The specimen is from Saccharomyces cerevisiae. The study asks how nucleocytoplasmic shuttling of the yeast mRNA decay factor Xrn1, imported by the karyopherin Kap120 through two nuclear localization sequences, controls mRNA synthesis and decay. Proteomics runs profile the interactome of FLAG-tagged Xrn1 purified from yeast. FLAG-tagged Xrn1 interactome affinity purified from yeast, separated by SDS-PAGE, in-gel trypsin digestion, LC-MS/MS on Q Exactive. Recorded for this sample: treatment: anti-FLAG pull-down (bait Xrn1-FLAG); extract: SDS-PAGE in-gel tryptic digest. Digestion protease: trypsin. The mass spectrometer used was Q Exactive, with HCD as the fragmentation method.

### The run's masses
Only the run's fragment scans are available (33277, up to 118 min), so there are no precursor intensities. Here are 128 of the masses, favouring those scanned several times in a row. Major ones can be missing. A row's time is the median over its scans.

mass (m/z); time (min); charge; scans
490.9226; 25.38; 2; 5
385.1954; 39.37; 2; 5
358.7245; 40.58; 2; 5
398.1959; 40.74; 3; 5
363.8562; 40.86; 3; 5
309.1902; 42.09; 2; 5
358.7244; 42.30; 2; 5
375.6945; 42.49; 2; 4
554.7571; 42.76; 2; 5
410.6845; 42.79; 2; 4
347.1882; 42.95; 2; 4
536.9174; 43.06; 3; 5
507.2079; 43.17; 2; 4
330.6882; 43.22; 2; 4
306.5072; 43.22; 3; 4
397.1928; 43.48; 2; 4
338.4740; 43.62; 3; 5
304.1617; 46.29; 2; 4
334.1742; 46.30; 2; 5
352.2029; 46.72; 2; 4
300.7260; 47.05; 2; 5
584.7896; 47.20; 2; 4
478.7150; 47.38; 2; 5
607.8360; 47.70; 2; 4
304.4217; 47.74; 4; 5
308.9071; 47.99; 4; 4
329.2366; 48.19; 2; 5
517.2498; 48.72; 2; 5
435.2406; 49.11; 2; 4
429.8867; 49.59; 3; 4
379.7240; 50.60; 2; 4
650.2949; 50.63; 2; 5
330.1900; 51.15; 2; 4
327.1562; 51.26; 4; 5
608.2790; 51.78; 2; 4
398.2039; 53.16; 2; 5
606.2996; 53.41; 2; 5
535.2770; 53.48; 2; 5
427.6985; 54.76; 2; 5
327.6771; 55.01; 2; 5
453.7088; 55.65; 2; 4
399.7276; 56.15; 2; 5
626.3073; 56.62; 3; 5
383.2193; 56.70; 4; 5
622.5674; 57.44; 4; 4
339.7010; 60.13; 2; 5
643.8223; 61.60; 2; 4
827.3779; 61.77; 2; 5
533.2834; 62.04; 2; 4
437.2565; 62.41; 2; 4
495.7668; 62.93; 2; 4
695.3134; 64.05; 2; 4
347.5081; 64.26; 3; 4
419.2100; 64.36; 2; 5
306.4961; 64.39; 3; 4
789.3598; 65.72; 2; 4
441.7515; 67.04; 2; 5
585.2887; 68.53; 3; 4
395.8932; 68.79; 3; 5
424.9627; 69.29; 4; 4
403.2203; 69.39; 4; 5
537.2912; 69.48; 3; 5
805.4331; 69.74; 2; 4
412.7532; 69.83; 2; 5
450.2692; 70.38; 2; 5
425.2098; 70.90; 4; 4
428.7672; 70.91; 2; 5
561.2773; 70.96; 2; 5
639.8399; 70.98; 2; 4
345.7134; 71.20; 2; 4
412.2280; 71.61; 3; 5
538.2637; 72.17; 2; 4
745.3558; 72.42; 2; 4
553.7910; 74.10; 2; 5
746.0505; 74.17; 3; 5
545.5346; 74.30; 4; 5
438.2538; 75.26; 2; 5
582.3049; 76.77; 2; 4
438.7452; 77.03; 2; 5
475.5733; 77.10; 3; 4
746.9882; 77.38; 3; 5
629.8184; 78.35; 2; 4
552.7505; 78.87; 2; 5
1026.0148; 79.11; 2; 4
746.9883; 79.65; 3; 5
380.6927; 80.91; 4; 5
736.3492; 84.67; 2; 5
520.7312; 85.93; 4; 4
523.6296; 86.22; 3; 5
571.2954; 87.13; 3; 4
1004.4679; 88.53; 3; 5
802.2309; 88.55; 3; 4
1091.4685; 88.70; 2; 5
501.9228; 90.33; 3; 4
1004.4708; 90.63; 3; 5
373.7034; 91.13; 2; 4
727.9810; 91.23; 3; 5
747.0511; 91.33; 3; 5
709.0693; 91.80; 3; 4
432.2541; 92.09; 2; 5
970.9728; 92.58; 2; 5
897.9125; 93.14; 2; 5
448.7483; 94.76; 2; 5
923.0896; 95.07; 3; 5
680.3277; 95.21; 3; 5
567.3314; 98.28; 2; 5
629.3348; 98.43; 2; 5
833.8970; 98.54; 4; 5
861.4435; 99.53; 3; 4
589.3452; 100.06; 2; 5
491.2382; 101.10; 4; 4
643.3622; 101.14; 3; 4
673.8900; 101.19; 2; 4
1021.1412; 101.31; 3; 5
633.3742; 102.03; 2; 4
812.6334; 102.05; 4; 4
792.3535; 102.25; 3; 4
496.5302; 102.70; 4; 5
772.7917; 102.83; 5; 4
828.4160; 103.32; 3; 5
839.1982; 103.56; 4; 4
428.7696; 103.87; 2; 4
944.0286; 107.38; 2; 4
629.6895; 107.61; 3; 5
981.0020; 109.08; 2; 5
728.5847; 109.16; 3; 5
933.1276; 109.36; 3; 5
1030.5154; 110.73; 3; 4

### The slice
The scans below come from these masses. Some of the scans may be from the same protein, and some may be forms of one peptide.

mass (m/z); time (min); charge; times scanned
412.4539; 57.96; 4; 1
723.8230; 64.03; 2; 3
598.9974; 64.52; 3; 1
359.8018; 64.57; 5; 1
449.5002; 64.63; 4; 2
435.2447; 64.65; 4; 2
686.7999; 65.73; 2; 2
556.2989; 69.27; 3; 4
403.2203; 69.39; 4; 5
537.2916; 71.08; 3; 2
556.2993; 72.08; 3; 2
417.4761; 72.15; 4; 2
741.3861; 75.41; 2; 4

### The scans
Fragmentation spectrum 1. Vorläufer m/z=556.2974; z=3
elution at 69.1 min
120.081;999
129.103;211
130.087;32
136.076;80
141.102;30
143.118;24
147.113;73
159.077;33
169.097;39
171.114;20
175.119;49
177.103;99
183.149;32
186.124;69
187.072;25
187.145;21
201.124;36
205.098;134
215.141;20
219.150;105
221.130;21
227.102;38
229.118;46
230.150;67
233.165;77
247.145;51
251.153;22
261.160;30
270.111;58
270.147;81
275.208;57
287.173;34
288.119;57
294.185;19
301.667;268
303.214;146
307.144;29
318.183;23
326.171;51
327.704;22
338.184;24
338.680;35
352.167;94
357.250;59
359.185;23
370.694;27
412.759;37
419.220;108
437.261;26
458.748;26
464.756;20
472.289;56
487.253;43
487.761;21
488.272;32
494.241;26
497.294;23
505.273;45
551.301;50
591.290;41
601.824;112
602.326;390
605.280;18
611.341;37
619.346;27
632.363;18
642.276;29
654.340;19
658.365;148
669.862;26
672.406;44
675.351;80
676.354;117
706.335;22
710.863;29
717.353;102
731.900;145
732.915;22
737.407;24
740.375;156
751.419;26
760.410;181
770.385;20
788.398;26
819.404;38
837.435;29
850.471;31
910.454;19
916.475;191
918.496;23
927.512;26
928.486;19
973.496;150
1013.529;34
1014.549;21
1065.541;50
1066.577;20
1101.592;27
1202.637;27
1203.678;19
Rank 1: no confident match

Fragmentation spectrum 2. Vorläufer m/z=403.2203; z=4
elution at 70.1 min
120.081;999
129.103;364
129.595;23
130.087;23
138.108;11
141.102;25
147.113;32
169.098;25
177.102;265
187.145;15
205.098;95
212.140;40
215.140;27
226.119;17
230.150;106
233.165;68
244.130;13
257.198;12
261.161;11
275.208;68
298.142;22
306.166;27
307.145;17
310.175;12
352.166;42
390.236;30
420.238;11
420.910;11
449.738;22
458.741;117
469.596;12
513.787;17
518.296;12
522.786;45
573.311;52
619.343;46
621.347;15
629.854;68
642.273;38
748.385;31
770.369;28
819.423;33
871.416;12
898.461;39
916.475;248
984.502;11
Rank 1: FGFITKPAETQDKK
Confidence: 99%
Source protein: 5'-3' exoribonuclease 1 (XRN1, P22147)
Peak labels:
| m/z | ion |
|---|---|
| 120.081 | immonium F |
| 129.103 | y1-H2O |
| 129.595 | y2-NH3^2 |
| 130.087 | y1-NH3 |
| 138.108 | y2^2 |
| 141.102 | int PA-CO |
| 147.113 | y1 |
| 169.098 | int PA |
| 177.102 | a2 |
| 187.145 | int IT-CO |
| 205.098 | b2 |
| 212.140 | int TK-H2O |
| 215.140 | int IT |
| 230.150 | int TK |
| 233.165 | int FI-CO |
| 244.130 | int DK |
| 257.198 | y2-H2O |
| 261.161 | int FI |
| 275.208 | y2 |
| 298.142 | int PAE |
| 306.166 | y8^3 |
| 310.175 | y5^2 |
| 352.166 | b3 |
| 390.236 | y3 |
| 420.238 | y11^3 |
| 449.738 | y8-H2O^2 |
| 458.741 | y8^2 |
| 513.787 | y9-H2O^2 |
| 518.296 | y4 |
| 522.786 | y9^2 |
| 573.311 | y10^2 |
| 619.343 | y5 |
| 621.347 | y11-NH3^2 |
| 629.854 | y11^2 |
| 642.273 | int PAETQD |
| 748.385 | y6 |
| 819.423 | y7 |
| 898.461 | y8-H2O |
| 916.475 | y8 |

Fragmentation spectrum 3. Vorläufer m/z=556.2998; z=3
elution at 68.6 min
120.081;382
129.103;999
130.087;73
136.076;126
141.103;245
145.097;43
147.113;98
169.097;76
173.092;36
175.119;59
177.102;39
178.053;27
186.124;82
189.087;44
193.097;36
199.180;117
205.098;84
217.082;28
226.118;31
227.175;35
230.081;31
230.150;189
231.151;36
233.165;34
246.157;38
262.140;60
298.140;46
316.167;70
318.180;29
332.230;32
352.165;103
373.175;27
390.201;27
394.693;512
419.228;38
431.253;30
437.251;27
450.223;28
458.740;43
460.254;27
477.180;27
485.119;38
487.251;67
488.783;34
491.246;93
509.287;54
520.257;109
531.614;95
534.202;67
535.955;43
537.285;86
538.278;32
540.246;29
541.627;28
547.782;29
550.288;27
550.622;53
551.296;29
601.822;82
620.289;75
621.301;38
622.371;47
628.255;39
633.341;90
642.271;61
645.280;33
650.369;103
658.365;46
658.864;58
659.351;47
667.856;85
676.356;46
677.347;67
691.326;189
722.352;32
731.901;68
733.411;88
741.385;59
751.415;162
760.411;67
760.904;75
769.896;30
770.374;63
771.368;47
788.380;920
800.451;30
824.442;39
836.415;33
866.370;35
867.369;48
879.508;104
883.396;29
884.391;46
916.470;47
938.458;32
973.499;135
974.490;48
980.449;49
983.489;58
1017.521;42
Rank 1: K(+57.02)FGFITKPAETQDK
Confidence: 50%
Alternative assignments: (+57.02)-KFGFITKPAETQDK (prob. 40%)
Source protein: 5'-3' exoribonuclease 1 (XRN1, P22147)
Peak labels (first sequence):
| m/z | ion |
|---|---|
| 120.081 | immonium F |
| 129.103 | y1-H2O |
| 130.087 | y1-NH3 |
| 141.103 | int PA-CO |
| 147.113 | y1 |
| 169.097 | int PA |
| 177.102 | int FG-CO |
| 205.098 | int FG |
| 230.150 | int TK |
| 262.140 | y2 |
| 298.140 | int PAE |
| 316.167 | b2-NH3 |
| 318.180 | int GFI |
| 352.165 | int FGF |
| 373.175 | y3-NH3 |
| 390.201 | y3 |
| 394.693 | y7^2 |
| 419.228 | int GFIT |
| 431.253 | b7-H2O^2 |
| 450.223 | y8-NH3^2 |
| 458.740 | y8^2 |
| 488.783 | b8^2 |
| 491.246 | y4 |
| 509.287 | a4 |
| 520.257 | b4-NH3 |
| 537.285 | b4 |
| 550.622 | p-NH3^3 |
| 620.289 | y5 |
| 622.371 | a5 |
| 633.341 | b5-NH3 |
| 642.271 | int PAETQD |
| 650.369 | b5 |
| 667.856 | y12^2 |
| 691.326 | y6 |
| 733.411 | b6-H2O |
| 741.385 | y13^2 |
| 751.415 | b6 |
| 770.374 | y7-H2O |
| 788.380 | y7 |
| 879.508 | b7 |
| 916.470 | y8 |
| 1017.521 | y9 |

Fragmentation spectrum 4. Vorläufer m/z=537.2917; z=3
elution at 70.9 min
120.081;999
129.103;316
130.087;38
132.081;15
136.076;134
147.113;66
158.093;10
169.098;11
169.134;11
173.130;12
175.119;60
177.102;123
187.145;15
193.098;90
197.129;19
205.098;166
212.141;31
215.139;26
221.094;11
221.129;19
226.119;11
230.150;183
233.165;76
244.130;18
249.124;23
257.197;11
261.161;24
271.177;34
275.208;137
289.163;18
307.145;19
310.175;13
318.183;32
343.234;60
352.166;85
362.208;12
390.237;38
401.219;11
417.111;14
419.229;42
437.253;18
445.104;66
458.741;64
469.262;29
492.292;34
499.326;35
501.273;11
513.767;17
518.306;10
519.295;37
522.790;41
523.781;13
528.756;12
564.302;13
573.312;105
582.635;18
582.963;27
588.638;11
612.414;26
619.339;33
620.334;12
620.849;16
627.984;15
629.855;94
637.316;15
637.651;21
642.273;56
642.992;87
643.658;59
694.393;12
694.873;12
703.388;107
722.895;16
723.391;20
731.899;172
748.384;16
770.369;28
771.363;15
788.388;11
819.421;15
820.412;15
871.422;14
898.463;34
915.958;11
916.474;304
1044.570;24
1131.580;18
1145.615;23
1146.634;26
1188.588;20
Same neutral mass as scan 2, at another charge. The peaks in common include scan 2's y5^2, y6, y7, y8, y8^2, y9^2, y10^2 and y11^2.
Rank 1: FGFITKPAETQDKK
Confidence: 99%
Source protein: 5'-3' exoribonuclease 1 (XRN1, P22147)
Peak labels:
| m/z | ion |
|---|---|
| 120.081 | immonium F |
| 129.103 | y1-H2O |
| 130.087 | y1-NH3 |
| 147.113 | y1 |
| 169.098 | int PA |
| 177.102 | a2 |
| 187.145 | int IT-CO |
| 197.129 | int IT-H2O |
| 205.098 | b2 |
| 212.141 | int TK-H2O |
| 215.139 | int IT |
| 230.150 | int TK |
| 233.165 | int FI-CO |
| 244.130 | int DK |
| 257.197 | y2-H2O |
| 261.161 | int FI |
| 275.208 | y2 |
| 310.175 | y5^2 |
| 318.183 | int GFI |
| 343.234 | int ITK |
| 352.166 | b3 |
| 362.208 | int FIT |
| 390.237 | y3 |
| 419.229 | int GFIT |
| 458.741 | y8^2 |
| 469.262 | y12^3 |
| 501.273 | y4-NH3 |
| 522.790 | y9^2 |
| 564.302 | y10-H2O^2 |
| 573.312 | y10^2 |
| 619.339 | y5 |
| 620.849 | y11-H2O^2 |
| 629.855 | y11^2 |
| 642.273 | int PAETQD |
| 694.393 | b6 |
| 694.873 | y12-NH3^2 |
| 703.388 | y12^2 |
| 722.895 | y13-H2O^2 |
| 723.391 | y13-NH3^2 |
| 731.899 | y13^2 |
| 748.384 | y6 |
| 819.421 | y7 |
| 898.463 | y8-H2O |
| 916.474 | y8 |
| 1044.570 | y9 |
| 1145.615 | y10 |

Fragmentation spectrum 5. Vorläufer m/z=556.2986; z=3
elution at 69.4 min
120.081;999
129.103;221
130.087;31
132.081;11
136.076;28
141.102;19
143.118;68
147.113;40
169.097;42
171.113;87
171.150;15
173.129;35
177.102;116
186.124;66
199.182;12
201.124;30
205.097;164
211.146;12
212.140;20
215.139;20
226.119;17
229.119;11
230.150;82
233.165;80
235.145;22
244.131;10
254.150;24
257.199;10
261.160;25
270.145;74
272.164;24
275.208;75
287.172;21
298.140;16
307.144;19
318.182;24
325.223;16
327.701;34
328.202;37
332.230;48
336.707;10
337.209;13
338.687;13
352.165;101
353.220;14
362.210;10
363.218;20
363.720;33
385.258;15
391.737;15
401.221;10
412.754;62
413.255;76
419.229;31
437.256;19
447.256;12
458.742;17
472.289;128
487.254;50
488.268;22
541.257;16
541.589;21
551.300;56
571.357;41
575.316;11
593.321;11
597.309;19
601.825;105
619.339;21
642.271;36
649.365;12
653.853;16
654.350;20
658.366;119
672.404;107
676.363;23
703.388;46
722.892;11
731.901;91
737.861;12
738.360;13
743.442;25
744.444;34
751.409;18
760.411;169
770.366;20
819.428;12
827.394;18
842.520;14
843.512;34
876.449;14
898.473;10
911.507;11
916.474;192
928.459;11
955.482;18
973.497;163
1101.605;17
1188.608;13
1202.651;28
Compared with scan 4, the neutral mass is about 57.02 Da heavier. The peaks in common include scan 4's b2, b3, y1 and y2. Shifted by that mass, divided by the ion's charge: scan 4's y3 to 447.256, y5 to 676.363, y5^2 to 338.687, y7 to 876.449, y8 to 973.497.
Rank 1: FGFITKPAETQD(+57.02)KK
Confidence: 55%
Alternative assignments: FGFITKPAETQDK(+57.02)K (prob. 20%)
Source protein: 5'-3' exoribonuclease 1 (XRN1, P22147), if the peptide is right
Peak labels (first sequence):
| m/z | ion |
|---|---|
| 120.081 | immonium F |
| 129.103 | y1-H2O |
| 130.087 | y1-NH3 |
| 141.102 | int PA-CO |
| 147.113 | y1 |
| 169.097 | int PA |
| 177.102 | a2 |
| 205.097 | b2 |
| 212.140 | int TK-H2O |
| 215.139 | int IT |
| 230.150 | int TK |
| 233.165 | int FI-CO |
| 257.199 | y2-H2O |
| 261.160 | int FI |
| 275.208 | y2 |
| 298.140 | int PAE |
| 318.182 | int GFI |
| 338.687 | y5^2 |
| 352.165 | b3 |
| 362.210 | int FIT |
| 419.229 | int GFIT |
| 447.256 | y3 |
| 487.254 | y8^2 |
| 488.268 | y12^3 |
| 551.300 | y9^2 |
| 575.316 | y4 |
| 601.825 | y10^2 |
| 649.365 | y11-H2O^2 |
| 658.366 | y11^2 |
| 676.363 | y5 |
| 722.892 | y12-H2O^2 |
| 731.901 | y12^2 |
| 751.409 | y13-H2O^2 |
| 760.411 | y13^2 |
| 876.449 | y7 |
| 955.482 | y8-H2O |
| 973.497 | y8 |
| 1202.651 | y10 |

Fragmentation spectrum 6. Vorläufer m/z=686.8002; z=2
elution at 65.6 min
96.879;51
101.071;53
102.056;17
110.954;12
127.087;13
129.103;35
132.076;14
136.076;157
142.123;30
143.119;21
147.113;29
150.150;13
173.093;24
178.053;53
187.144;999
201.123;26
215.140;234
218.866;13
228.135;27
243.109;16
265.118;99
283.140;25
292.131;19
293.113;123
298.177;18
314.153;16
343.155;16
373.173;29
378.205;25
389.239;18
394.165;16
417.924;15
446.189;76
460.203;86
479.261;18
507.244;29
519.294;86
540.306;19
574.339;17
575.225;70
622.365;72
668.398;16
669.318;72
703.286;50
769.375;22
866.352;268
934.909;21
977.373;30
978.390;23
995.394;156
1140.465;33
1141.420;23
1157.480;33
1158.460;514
Rank 1: TIYEYQESN(-17.03)DK
Confidence: 70%
Source protein: 5'-3' exoribonuclease 1 (XRN1, P22147), if the peptide is right
Peak labels:
| m/z | ion |
|---|---|
| 101.071 | immonium Q |
| 102.056 | immonium E |
| 129.103 | y1-H2O |
| 136.076 | immonium Y |
| 147.113 | y1 |
| 187.144 | a2 |
| 215.140 | b2 |
| 265.118 | int YE-CO |
| 292.131 | int YQ |
| 293.113 | int YE |
| 378.205 | b3 |
| 446.189 | y4 |
| 507.244 | b4 |
| 575.225 | y5 |
| 703.286 | y6 |
| 866.352 | y7 |
| 977.373 | y8-H2O |
| 995.394 | y8 |
| 1141.420 | y9-NH3 |
| 1158.460 | y9 |

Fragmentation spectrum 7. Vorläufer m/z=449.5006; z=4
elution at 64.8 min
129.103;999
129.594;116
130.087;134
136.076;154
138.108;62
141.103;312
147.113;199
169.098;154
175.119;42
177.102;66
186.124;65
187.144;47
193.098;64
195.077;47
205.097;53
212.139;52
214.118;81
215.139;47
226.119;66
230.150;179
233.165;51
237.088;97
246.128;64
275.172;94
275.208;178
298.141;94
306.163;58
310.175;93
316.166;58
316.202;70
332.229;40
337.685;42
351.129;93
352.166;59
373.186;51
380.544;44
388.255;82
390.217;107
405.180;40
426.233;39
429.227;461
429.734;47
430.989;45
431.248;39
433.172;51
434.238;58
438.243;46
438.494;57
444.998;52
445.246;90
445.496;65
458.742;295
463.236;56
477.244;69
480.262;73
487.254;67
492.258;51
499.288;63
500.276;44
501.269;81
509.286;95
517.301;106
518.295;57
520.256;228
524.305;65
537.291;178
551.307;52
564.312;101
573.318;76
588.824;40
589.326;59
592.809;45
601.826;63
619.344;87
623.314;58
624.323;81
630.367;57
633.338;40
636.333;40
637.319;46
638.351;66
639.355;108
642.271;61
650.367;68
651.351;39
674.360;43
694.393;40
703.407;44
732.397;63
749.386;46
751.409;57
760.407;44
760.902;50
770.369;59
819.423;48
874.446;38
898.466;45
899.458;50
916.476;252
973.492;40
Compared with scan 4, this peptide measures about 185.12 Da heavier. Recurring here: that scan's y1, y2, y5, y5^2, y7, y8, y8^2 and y10^2. Moved by the same mass: scan 4's b2 to 390.217 (b3 here).
Rank 1: (+57.02)-KFGFITKPAETQDKK
Confidence: 55%
Alternative assignments: K(+57.02)FGFITKPAETQDKK (prob. 20%)
Source protein: 5'-3' exoribonuclease 1 (XRN1, P22147), if the peptide is right
Peak labels (first sequence):
| m/z | ion |
|---|---|
| 129.103 | y1-H2O |
| 129.594 | y2-NH3^2 |
| 130.087 | y1-NH3 |
| 138.108 | y2^2 |
| 147.113 | y1 |
| 186.124 | b1 |
| 275.208 | y2 |
| 298.141 | int PAE |
| 306.163 | y8^3 |
| 310.175 | y5^2 |
| 316.166 | b2-NH3 |
| 352.166 | int FGF |
| 373.186 | b3-NH3 |
| 390.217 | b3 |
| 426.233 | int KPAE |
| 444.998 | p-H2O^4 |
| 445.246 | p-NH3^4 |
| 445.496 | p-NH3^4+i |
| 458.742 | y8^2 |
| 501.269 | y4-NH3 |
| 518.295 | y4 |
| 520.256 | b4-NH3 |
| 524.305 | b9^2 |
| 564.312 | y10-H2O^2 |
| 573.318 | y10^2 |
| 588.824 | b10^2 |
| 619.344 | y5 |
| 633.338 | b5-NH3 |
| 639.355 | b11^2 |
| 642.271 | int PAETQD |
| 650.367 | b5 |
| 751.409 | b6 |
| 819.423 | y7 |
| 898.466 | y8-H2O |
| 899.458 | y8-NH3 |
| 916.476 | y8 |

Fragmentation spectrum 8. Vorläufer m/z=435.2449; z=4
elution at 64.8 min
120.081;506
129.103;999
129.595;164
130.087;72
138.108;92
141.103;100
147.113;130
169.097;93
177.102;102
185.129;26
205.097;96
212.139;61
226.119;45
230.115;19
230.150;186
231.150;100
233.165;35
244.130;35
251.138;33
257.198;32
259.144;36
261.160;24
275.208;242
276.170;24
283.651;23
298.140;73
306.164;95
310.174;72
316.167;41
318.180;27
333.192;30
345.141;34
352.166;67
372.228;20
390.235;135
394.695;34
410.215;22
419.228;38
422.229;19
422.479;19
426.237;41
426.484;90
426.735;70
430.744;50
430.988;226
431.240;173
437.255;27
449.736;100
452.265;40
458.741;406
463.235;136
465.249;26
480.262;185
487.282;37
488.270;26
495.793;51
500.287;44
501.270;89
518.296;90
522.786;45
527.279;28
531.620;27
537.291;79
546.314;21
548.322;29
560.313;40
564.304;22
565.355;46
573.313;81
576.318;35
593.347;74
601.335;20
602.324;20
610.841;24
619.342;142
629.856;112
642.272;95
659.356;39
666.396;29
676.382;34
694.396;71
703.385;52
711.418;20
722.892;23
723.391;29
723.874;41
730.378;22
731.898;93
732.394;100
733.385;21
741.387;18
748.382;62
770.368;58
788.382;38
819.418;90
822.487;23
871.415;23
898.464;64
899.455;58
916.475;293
Relative to scan 4, this peptide measures about 128.10 Da heavier. Recurring here: that scan's y7, y8, y8^2, y9^2, y10^2, y11^2, y12^2 and y13^2. Shifted by that mass: scan 4's b2 to 333.192 (b3 here), b3 to 480.262 (b4 here), b6 to 822.487 (b7 here).
Rank 1: KFGFITKPAETQDKK
Confidence: 99%
Source protein: 5'-3' exoribonuclease 1 (XRN1, P22147)
Peak labels:
| m/z | ion |
|---|---|
| 120.081 | immonium F |
| 129.103 | y1-H2O |
| 129.595 | y2-NH3^2 |
| 130.087 | y1-NH3 |
| 138.108 | y2^2 |
| 141.103 | int PA-CO |
| 147.113 | y1 |
| 169.097 | int PA |
| 177.102 | int FG-CO |
| 205.097 | int FG |
| 212.139 | int TK-H2O |
| 230.115 | int TQ |
| 230.150 | int TK |
| 233.165 | int FI-CO |
| 244.130 | int DK |
| 251.138 | y4-NH3^2 |
| 257.198 | y2-H2O |
| 259.144 | b2-NH3 |
| 261.160 | int FI |
| 275.208 | y2 |
| 276.170 | b2 |
| 298.140 | int PAE |
| 306.164 | y8^3 |
| 310.174 | y5^2 |
| 316.167 | b3-NH3 |
| 318.180 | int GFI |
| 333.192 | b3 |
| 345.141 | int TQD |
| 352.166 | int FGF |
| 372.228 | y3-H2O |
| 390.235 | y3 |
| 410.215 | y7^2 |
| 419.228 | int GFIT |
| 426.237 | int KPAE |
| 430.744 | p-H2O^4 |
| 430.988 | p-NH3^4 |
| 431.240 | p-NH3^4+i |
| 449.736 | y8-H2O^2 |
| 452.265 | a4 |
| 458.741 | y8^2 |
| 463.235 | b4-NH3 |
| 465.249 | int FGFI |
| 480.262 | b4 |
| 487.282 | b9-NH3^2 |
| 488.270 | y13^3 |
| 495.793 | b9^2 |
| 500.287 | y4-H2O |
| 501.270 | y4-NH3 |
| 518.296 | y4 |
| 522.786 | y9^2 |
| 537.291 | y14^3 |
| 560.313 | b10^2 |
| 564.304 | y10-H2O^2 |
| 565.355 | a5 |
| 573.313 | y10^2 |
| 576.318 | b5-NH3 |
| 593.347 | b5 |
| 601.335 | y5-H2O |
| 610.841 | b11^2 |
| 619.342 | y5 |
| 629.856 | y11^2 |
| 642.272 | int PAETQD |
| 666.396 | a6 |
| 676.382 | b6-H2O |
| 694.396 | b6 |
| 703.385 | y12^2 |
| 722.892 | y13-H2O^2 |
| 723.391 | y13-NH3^2 |
| 723.874 | b13-NH3^2 |
| 730.378 | y6-H2O |
| 731.898 | y13^2 |
| 732.394 | y13^2+i |
| 748.382 | y6 |
| 819.418 | y7 |
| 822.487 | b7 |
| 898.464 | y8-H2O |
| 899.455 | y8-NH3 |
| 916.475 | y8 |

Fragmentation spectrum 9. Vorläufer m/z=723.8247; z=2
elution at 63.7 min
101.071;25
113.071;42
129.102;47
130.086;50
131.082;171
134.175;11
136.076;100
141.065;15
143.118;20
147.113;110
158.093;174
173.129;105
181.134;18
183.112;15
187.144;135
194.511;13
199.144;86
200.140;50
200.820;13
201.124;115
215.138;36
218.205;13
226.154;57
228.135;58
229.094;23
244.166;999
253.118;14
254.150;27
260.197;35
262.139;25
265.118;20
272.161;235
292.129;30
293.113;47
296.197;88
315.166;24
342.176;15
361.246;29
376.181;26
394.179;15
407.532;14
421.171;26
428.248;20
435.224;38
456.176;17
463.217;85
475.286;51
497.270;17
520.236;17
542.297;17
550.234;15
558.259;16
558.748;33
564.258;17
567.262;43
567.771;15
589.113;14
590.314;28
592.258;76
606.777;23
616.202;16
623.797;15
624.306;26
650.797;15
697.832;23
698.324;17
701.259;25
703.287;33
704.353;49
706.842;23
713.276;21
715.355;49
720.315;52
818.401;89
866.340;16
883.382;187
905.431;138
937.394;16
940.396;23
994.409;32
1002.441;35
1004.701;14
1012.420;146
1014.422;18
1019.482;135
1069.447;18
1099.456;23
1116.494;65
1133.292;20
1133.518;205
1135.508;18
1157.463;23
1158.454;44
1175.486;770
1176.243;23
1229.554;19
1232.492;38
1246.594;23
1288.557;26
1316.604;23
Rank 1: (+57.02)-TIYEYQESNDK
Confidence: 65%
Source protein: 5'-3' exoribonuclease 1 (XRN1, P22147), if the peptide is right
Peak labels:
| m/z | ion |
|---|---|
| 101.071 | immonium Q |
| 129.102 | y1-H2O |
| 130.086 | y1-NH3 |
| 131.082 | a1 |
| 136.076 | immonium Y |
| 147.113 | y1 |
| 244.166 | a2 |
| 254.150 | b2-H2O |
| 262.139 | y2 |
| 265.118 | int YE-CO |
| 272.161 | b2 |
| 292.129 | int YQ |
| 293.113 | int YE |
| 376.181 | y3 |
| 421.171 | int EYQ |
| 435.224 | b3 |
| 456.176 | int YEY |
| 463.217 | y4 |
| 564.258 | b4 |
| 592.258 | y5 |
| 703.287 | y6-NH3 |
| 720.315 | y6 |
| 866.340 | y7-NH3 |
| 883.382 | y7 |
| 994.409 | y8-H2O |
| 1012.420 | y8 |
| 1157.463 | y9-H2O |
| 1158.454 | y9-NH3 |
| 1175.486 | y9 |
| 1288.557 | y10 |

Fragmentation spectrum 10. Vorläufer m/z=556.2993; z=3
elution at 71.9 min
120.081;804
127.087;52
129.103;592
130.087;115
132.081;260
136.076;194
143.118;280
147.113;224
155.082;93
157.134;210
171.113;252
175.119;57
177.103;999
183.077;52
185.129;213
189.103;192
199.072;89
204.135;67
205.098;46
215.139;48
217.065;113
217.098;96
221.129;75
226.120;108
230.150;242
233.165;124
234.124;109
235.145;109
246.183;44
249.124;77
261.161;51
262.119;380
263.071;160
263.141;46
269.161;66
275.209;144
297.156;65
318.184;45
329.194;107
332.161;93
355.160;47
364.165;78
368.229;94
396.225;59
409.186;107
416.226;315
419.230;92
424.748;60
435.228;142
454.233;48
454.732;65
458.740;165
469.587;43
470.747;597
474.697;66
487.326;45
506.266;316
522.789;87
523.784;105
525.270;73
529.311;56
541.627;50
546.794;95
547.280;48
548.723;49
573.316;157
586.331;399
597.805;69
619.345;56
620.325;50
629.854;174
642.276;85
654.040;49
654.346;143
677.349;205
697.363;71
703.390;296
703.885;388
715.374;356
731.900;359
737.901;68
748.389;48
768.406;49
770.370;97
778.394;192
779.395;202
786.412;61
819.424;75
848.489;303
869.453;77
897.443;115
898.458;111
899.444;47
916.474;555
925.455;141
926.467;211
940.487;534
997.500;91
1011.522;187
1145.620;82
Against scan 4, the neutral mass is about 57.02 Da heavier. Recurring here: scan 4's y8, y8^2, y9^2, y10, y10^2, y11^2, y12^2 and y13^2. Shifted by that mass: scan 4's b2 to 262.119, b3 to 409.186.
Rank 1: (+57.02)-FGFITKPAETQDKK
Confidence: 85%
Source protein: 5'-3' exoribonuclease 1 (XRN1, P22147)
Peak labels:
| m/z | ion |
|---|---|
| 120.081 | immonium F |
| 129.103 | y1-H2O |
| 130.087 | y1-NH3 |
| 147.113 | y1 |
| 177.103 | a1 |
| 205.098 | b1 |
| 234.124 | a2 |
| 262.119 | b2 |
| 275.209 | y2 |
| 318.184 | int GFI |
| 409.186 | b3 |
| 416.226 | b7-NH3^2 |
| 419.230 | int GFIT |
| 458.740 | y8^2 |
| 522.789 | y9^2 |
| 573.316 | y10^2 |
| 619.345 | y5 |
| 629.854 | y11^2 |
| 642.276 | int PAETQD |
| 703.390 | y12^2 |
| 703.885 | y12^2+i |
| 731.900 | y13^2 |
| 748.389 | y6 |
| 819.424 | y7 |
| 898.458 | y8-H2O |
| 899.444 | y8-NH3 |
| 916.474 | y8 |
| 1145.620 | y10 |

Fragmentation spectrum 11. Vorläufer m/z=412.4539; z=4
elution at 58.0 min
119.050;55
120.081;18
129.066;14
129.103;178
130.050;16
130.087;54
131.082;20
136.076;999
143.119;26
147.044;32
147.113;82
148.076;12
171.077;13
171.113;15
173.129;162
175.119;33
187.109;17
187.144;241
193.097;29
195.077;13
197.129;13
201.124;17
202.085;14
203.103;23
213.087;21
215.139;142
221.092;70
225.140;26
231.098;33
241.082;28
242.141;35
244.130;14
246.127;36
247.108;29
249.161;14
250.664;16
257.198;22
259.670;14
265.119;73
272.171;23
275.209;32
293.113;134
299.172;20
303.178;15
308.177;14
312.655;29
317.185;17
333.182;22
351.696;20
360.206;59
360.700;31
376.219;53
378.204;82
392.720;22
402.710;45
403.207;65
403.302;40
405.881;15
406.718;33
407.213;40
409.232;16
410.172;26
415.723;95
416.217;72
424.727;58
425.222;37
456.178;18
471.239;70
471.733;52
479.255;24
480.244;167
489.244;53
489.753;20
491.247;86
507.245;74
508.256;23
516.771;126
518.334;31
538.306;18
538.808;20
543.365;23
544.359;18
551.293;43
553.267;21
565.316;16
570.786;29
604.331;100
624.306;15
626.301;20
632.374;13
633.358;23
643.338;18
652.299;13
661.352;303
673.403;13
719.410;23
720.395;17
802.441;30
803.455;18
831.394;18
Rank 1: TIYEYQESN(+0.98)DKKK
Confidence: 80%
Alternative assignments: TIYEYQ(+0.98)ESNDKKK (prob. 20%)
Source protein: 5'-3' exoribonuclease 1 (XRN1, P22147)
Peak labels (first sequence):
| m/z | ion |
|---|---|
| 129.103 | y1-H2O |
| 130.087 | y1-NH3 |
| 136.076 | immonium Y |
| 147.113 | y1 |
| 187.144 | a2 |
| 197.129 | b2-H2O |
| 215.139 | b2 |
| 244.130 | int DK |
| 250.664 | y4-H2O^2 |
| 257.198 | y2-H2O |
| 259.670 | y4^2 |
| 265.119 | int YE-CO |
| 275.209 | y2 |
| 293.113 | int YE |
| 308.177 | y5-H2O^2 |
| 317.185 | y5^2 |
| 351.696 | y6-H2O^2 |
| 360.700 | y6^2 |
| 378.204 | b3 |
| 403.302 | y3 |
| 416.217 | y7-H2O^2 |
| 425.222 | y7^2 |
| 456.178 | int YEY |
| 479.255 | a4 |
| 480.244 | y8-H2O^2 |
| 489.244 | y8^2 |
| 507.245 | b4 |
| 518.334 | y4 |
| 570.786 | y9^2 |
| 626.301 | y10-H2O^2 |
| 633.358 | y5 |
| 652.299 | b5-H2O |
| 720.395 | y6 |

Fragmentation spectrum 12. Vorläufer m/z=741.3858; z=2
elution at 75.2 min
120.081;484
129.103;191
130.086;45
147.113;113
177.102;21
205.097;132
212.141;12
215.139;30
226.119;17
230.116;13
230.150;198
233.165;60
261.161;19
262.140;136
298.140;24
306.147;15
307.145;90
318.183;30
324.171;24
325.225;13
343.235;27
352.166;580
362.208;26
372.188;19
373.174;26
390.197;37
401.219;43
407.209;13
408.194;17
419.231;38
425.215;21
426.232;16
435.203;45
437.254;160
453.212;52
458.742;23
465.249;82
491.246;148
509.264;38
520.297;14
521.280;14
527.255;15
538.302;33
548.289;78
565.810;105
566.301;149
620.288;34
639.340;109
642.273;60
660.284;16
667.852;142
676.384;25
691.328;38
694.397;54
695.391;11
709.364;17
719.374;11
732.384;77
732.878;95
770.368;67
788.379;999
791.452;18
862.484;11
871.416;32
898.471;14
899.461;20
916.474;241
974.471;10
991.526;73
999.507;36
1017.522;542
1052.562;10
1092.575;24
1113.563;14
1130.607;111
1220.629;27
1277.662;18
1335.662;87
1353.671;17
Compared with scan 2, the neutral mass is about 128.10 Da lighter. The peaks in common include scan 2's b2, b3 and y1. Moved by the same mass: scan 2's y3 to 262.140 (y2 here), y4 to 390.197 (y3 here), y5 to 491.246 (y4 here), y6 to 620.288 (y5 here), y7 to 691.328 (y6 here).
Rank 1: FGFITKPAETQDK
Confidence: 99%
Source protein: 5'-3' exoribonuclease 1 (XRN1, P22147)
Peak labels:
| m/z | ion |
|---|---|
| 120.081 | immonium F |
| 129.103 | y1-H2O |
| 130.086 | y1-NH3 |
| 147.113 | y1 |
| 177.102 | a2 |
| 205.097 | b2 |
| 212.141 | int TK-H2O |
| 215.139 | int IT |
| 230.116 | int TQ |
| 230.150 | int TK |
| 233.165 | int FI-CO |
| 261.161 | int FI |
| 262.140 | y2 |
| 298.140 | int PAE |
| 318.183 | int GFI |
| 324.171 | a3 |
| 325.225 | int ITK-H2O |
| 343.235 | int ITK |
| 352.166 | b3 |
| 362.208 | int FIT |
| 372.188 | y3-H2O |
| 373.174 | y3-NH3 |
| 390.197 | y3 |
| 419.231 | int GFIT |
| 426.232 | int KPAE |
| 437.254 | a4 |
| 458.742 | y8^2 |
| 465.249 | b4 |
| 491.246 | y4 |
| 509.264 | y9^2 |
| 538.302 | a5 |
| 548.289 | b5-H2O |
| 565.810 | y10^2 |
| 566.301 | b5 |
| 620.288 | y5 |
| 639.340 | y11^2 |
| 642.273 | int PAETQD |
| 667.852 | y12^2 |
| 676.384 | b6-H2O |
| 691.328 | y6 |
| 694.397 | b6 |
| 732.384 | p-H2O^2 |
| 732.878 | p-NH3^2 |
| 770.368 | y7-H2O |
| 788.379 | y7 |
| 791.452 | b7 |
| 862.484 | b8 |
| 898.471 | y8-H2O |
| 916.474 | y8 |
| 991.526 | b9 |
| 999.507 | y9-H2O |
| 1017.522 | y9 |
| 1092.575 | b10 |
| 1130.607 | y10 |
| 1220.629 | b11 |
| 1335.662 | b12 |

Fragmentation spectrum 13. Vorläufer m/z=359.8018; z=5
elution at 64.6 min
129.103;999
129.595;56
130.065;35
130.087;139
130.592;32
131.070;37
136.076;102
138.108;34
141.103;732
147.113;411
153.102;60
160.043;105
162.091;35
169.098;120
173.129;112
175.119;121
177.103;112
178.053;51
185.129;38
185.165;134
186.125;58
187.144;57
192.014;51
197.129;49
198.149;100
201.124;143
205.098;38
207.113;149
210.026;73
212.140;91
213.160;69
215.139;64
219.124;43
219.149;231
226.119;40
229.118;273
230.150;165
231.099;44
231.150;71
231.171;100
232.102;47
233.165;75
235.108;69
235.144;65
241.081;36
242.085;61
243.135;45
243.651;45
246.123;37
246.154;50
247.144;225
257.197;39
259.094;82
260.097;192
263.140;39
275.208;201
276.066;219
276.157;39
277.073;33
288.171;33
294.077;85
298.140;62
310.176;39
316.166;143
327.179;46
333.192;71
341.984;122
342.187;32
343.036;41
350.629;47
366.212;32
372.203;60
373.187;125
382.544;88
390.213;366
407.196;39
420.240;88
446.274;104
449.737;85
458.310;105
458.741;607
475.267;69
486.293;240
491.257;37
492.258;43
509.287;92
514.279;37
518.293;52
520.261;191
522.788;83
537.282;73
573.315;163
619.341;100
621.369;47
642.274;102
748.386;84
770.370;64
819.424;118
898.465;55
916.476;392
Compared with scan 8, this peptide measures about 57.02 Da heavier. Recurring here: that scan's y5, y5^2, y6, y7, y8, y8^2, y9^2 and y10^2. Moved by the same mass: that scan's b2 to 333.192, b3 to 390.213, b4 to 537.282.
Rank 1: (+57.02)-KFGFITKPAETQDKK
Confidence: 80%
Alternative assignments: K(+57.02)FGFITKPAETQDKK (prob. 5%)
Source protein: 5'-3' exoribonuclease 1 (XRN1, P22147)
Peak labels (first sequence):
| m/z | ion |
|---|---|
| 129.103 | y1-H2O |
| 129.595 | y2-NH3^2 |
| 130.087 | y1-NH3 |
| 138.108 | y2^2 |
| 147.113 | y1 |
| 186.125 | b1 |
| 257.197 | y2-H2O |
| 275.208 | y2 |
| 298.140 | int PAE |
| 310.176 | y5^2 |
| 316.166 | b2-NH3 |
| 333.192 | b2 |
| 372.203 | b3-H2O |
| 373.187 | b3-NH3 |
| 382.544 | y10^3 |
| 390.213 | b3 |
| 420.240 | y11^3 |
| 449.737 | y8-H2O^2 |
| 458.741 | y8^2 |
| 509.287 | a4 |
| 514.279 | y9-NH3^2 |
| 518.293 | y4 |
| 520.261 | b4-NH3 |
| 522.788 | y9^2 |
| 537.282 | b4 |
| 573.315 | y10^2 |
| 619.341 | y5 |
| 642.274 | int PAETQD |
| 748.386 | y6 |
| 819.424 | y7 |
| 898.465 | y8-H2O |
| 916.476 | y8 |

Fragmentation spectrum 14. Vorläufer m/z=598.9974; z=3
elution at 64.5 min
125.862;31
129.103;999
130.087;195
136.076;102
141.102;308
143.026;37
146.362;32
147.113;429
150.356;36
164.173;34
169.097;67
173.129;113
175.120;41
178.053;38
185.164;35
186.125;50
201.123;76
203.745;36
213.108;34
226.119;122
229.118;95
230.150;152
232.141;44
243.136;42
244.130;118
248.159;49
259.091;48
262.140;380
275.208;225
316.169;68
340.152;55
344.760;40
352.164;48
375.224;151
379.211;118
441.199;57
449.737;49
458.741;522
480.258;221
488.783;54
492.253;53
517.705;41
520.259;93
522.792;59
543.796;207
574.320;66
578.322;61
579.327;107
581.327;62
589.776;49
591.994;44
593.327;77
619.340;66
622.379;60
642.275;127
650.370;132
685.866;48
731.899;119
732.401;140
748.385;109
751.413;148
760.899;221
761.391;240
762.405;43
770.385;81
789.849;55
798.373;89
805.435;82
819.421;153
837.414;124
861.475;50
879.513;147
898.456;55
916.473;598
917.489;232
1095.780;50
Relative to scan 8, the neutral mass is about 57.02 Da heavier. The peaks in common include scan 8's y2, y5, y6, y7, y8, y8^2, y9^2 and y13^2. Shifted by that mass: that scan's b5 to 650.370, b6 to 751.413, b7 to 879.513.
Rank 1: K(+57.02)FGFITKPAETQDKK
Confidence: 65%
Alternative assignments: (+57.02)-KFGFITKPAETQDKK (prob. 25%)
Source protein: 5'-3' exoribonuclease 1 (XRN1, P22147)
Peak labels (first sequence):
| m/z | ion |
|---|---|
| 129.103 | y1-H2O |
| 130.087 | y1-NH3 |
| 147.113 | y1 |
| 275.208 | y2 |
| 316.169 | b2-NH3 |
| 352.164 | int FGF |
| 449.737 | y8-H2O^2 |
| 458.741 | y8^2 |
| 488.783 | b8^2 |
| 520.259 | b4-NH3 |
| 522.792 | y9^2 |
| 593.327 | p-NH3^3 |
| 619.340 | y5 |
| 642.275 | int PAETQD |
| 650.370 | b5 |
| 731.899 | y13^2 |
| 732.401 | y13^2+i |
| 748.385 | y6 |
| 751.413 | b6 |
| 760.899 | b13^2 |
| 805.435 | y14^2 |
| 819.421 | y7 |
| 879.513 | b7 |
| 898.456 | y8-H2O |
| 916.473 | y8 |

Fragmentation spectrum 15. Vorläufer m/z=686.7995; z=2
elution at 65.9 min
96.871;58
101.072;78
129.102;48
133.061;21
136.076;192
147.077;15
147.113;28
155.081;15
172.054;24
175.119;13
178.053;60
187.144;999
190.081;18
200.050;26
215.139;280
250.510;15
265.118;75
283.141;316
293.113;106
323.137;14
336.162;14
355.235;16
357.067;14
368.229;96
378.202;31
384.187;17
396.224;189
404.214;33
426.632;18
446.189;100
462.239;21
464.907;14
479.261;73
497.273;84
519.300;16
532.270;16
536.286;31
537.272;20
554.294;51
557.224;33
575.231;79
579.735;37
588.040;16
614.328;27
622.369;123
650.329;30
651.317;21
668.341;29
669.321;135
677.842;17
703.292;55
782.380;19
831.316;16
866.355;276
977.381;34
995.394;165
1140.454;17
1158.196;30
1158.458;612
Rank 1: TIYEYQESN(-17.03)DK
Confidence: 70%
Source protein: 5'-3' exoribonuclease 1 (XRN1, P22147), if the peptide is right
Peak labels:
| m/z | ion |
|---|---|
| 101.072 | immonium Q |
| 129.102 | y1-H2O |
| 136.076 | immonium Y |
| 147.113 | y1 |
| 187.144 | a2 |
| 215.139 | b2 |
| 265.118 | int YE-CO |
| 293.113 | int YE |
| 378.202 | b3 |
| 446.189 | y4 |
| 557.224 | y5-H2O |
| 575.231 | y5 |
| 579.735 | y9^2 |
| 703.292 | y6 |
| 866.355 | y7 |
| 977.381 | y8-H2O |
| 995.394 | y8 |
| 1140.454 | y9-H2O |
| 1158.458 | y9 |

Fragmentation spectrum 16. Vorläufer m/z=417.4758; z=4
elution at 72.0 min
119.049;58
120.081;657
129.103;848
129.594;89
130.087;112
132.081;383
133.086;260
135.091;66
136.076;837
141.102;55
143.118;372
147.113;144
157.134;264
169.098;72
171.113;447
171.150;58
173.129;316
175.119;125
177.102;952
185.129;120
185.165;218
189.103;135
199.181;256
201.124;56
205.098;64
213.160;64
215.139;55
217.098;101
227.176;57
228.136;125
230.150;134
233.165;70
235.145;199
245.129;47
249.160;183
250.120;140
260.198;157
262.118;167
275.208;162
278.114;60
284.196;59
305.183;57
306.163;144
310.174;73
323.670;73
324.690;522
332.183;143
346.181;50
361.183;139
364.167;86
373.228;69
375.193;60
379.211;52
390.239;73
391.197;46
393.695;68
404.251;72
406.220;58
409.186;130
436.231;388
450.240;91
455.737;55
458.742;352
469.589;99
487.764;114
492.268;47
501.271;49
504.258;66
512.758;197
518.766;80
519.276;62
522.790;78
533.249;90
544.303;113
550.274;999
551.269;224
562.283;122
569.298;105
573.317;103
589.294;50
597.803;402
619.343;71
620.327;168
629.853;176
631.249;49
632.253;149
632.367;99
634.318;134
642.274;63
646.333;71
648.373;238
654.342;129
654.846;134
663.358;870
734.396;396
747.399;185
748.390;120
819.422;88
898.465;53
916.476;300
The same neutral mass as scan 10, in a different charge state and at about the same time. Shared peaks include that scan's y5, y6, y7, y8, y8^2, y9^2, y10^2 and y11^2.
Rank 1: (+57.02)-FGFITKPAETQDKK
Confidence: 80%
Source protein: 5'-3' exoribonuclease 1 (XRN1, P22147), if the peptide is right
Peak labels:
| m/z | ion |
|---|---|
| 120.081 | immonium F |
| 129.103 | y1-H2O |
| 129.594 | y2-NH3^2 |
| 130.087 | y1-NH3 |
| 147.113 | y1 |
| 177.102 | a1 |
| 205.098 | b1 |
| 262.118 | b2 |
| 275.208 | y2 |
| 306.163 | y8^3 |
| 310.174 | y5^2 |
| 390.239 | y3 |
| 409.186 | b3 |
| 458.742 | y8^2 |
| 501.271 | y4-NH3 |
| 504.258 | b4-H2O |
| 522.790 | y9^2 |
| 573.317 | y10^2 |
| 619.343 | y5 |
| 629.853 | y11^2 |
| 642.274 | int PAETQD |
| 734.396 | b6-NH3 |
| 748.390 | y6 |
| 819.422 | y7 |
| 898.465 | y8-H2O |
| 916.476 | y8 |

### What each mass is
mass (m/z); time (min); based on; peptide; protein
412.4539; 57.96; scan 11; TIYEYQESN(+0.98)DKKK (site uncertain); XRN1
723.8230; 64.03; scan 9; (+57.02)-TIYEYQESNDK (uncertain); XRN1, if the peptide is right
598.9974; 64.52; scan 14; K(+57.02)FGFITKPAETQDKK (site uncertain); XRN1
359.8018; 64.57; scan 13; (+57.02)-KFGFITKPAETQDKK (site uncertain); XRN1
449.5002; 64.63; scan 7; (+57.02)-KFGFITKPAETQDKK (uncertain); XRN1, if the peptide is right
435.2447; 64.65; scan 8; KFGFITKPAETQDKK; XRN1
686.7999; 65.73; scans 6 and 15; TIYEYQESN(-17.03)DK (uncertain); XRN1, if the peptide is right
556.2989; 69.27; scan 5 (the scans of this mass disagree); FGFITKPAETQD(+57.02)KK (uncertain); XRN1, if the peptide is right
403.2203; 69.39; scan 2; FGFITKPAETQDKK; XRN1
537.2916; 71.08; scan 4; FGFITKPAETQDKK; XRN1
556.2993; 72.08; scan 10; (+57.02)-FGFITKPAETQDKK; XRN1
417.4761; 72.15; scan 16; (+57.02)-FGFITKPAETQDKK (uncertain); XRN1, if the peptide is right
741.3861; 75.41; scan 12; FGFITKPAETQDK; XRN1

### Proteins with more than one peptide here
- Scans 2, 3, 4, 8, 10, 11, 12, 13 and 14: 5 peptides of 5'-3' exoribonuclease 1 (XRN1, P22147). These scans cover residues 814-840 of its 1528 residues. Scans 5, 6, 7, 9, 15 and 16 may belong here too.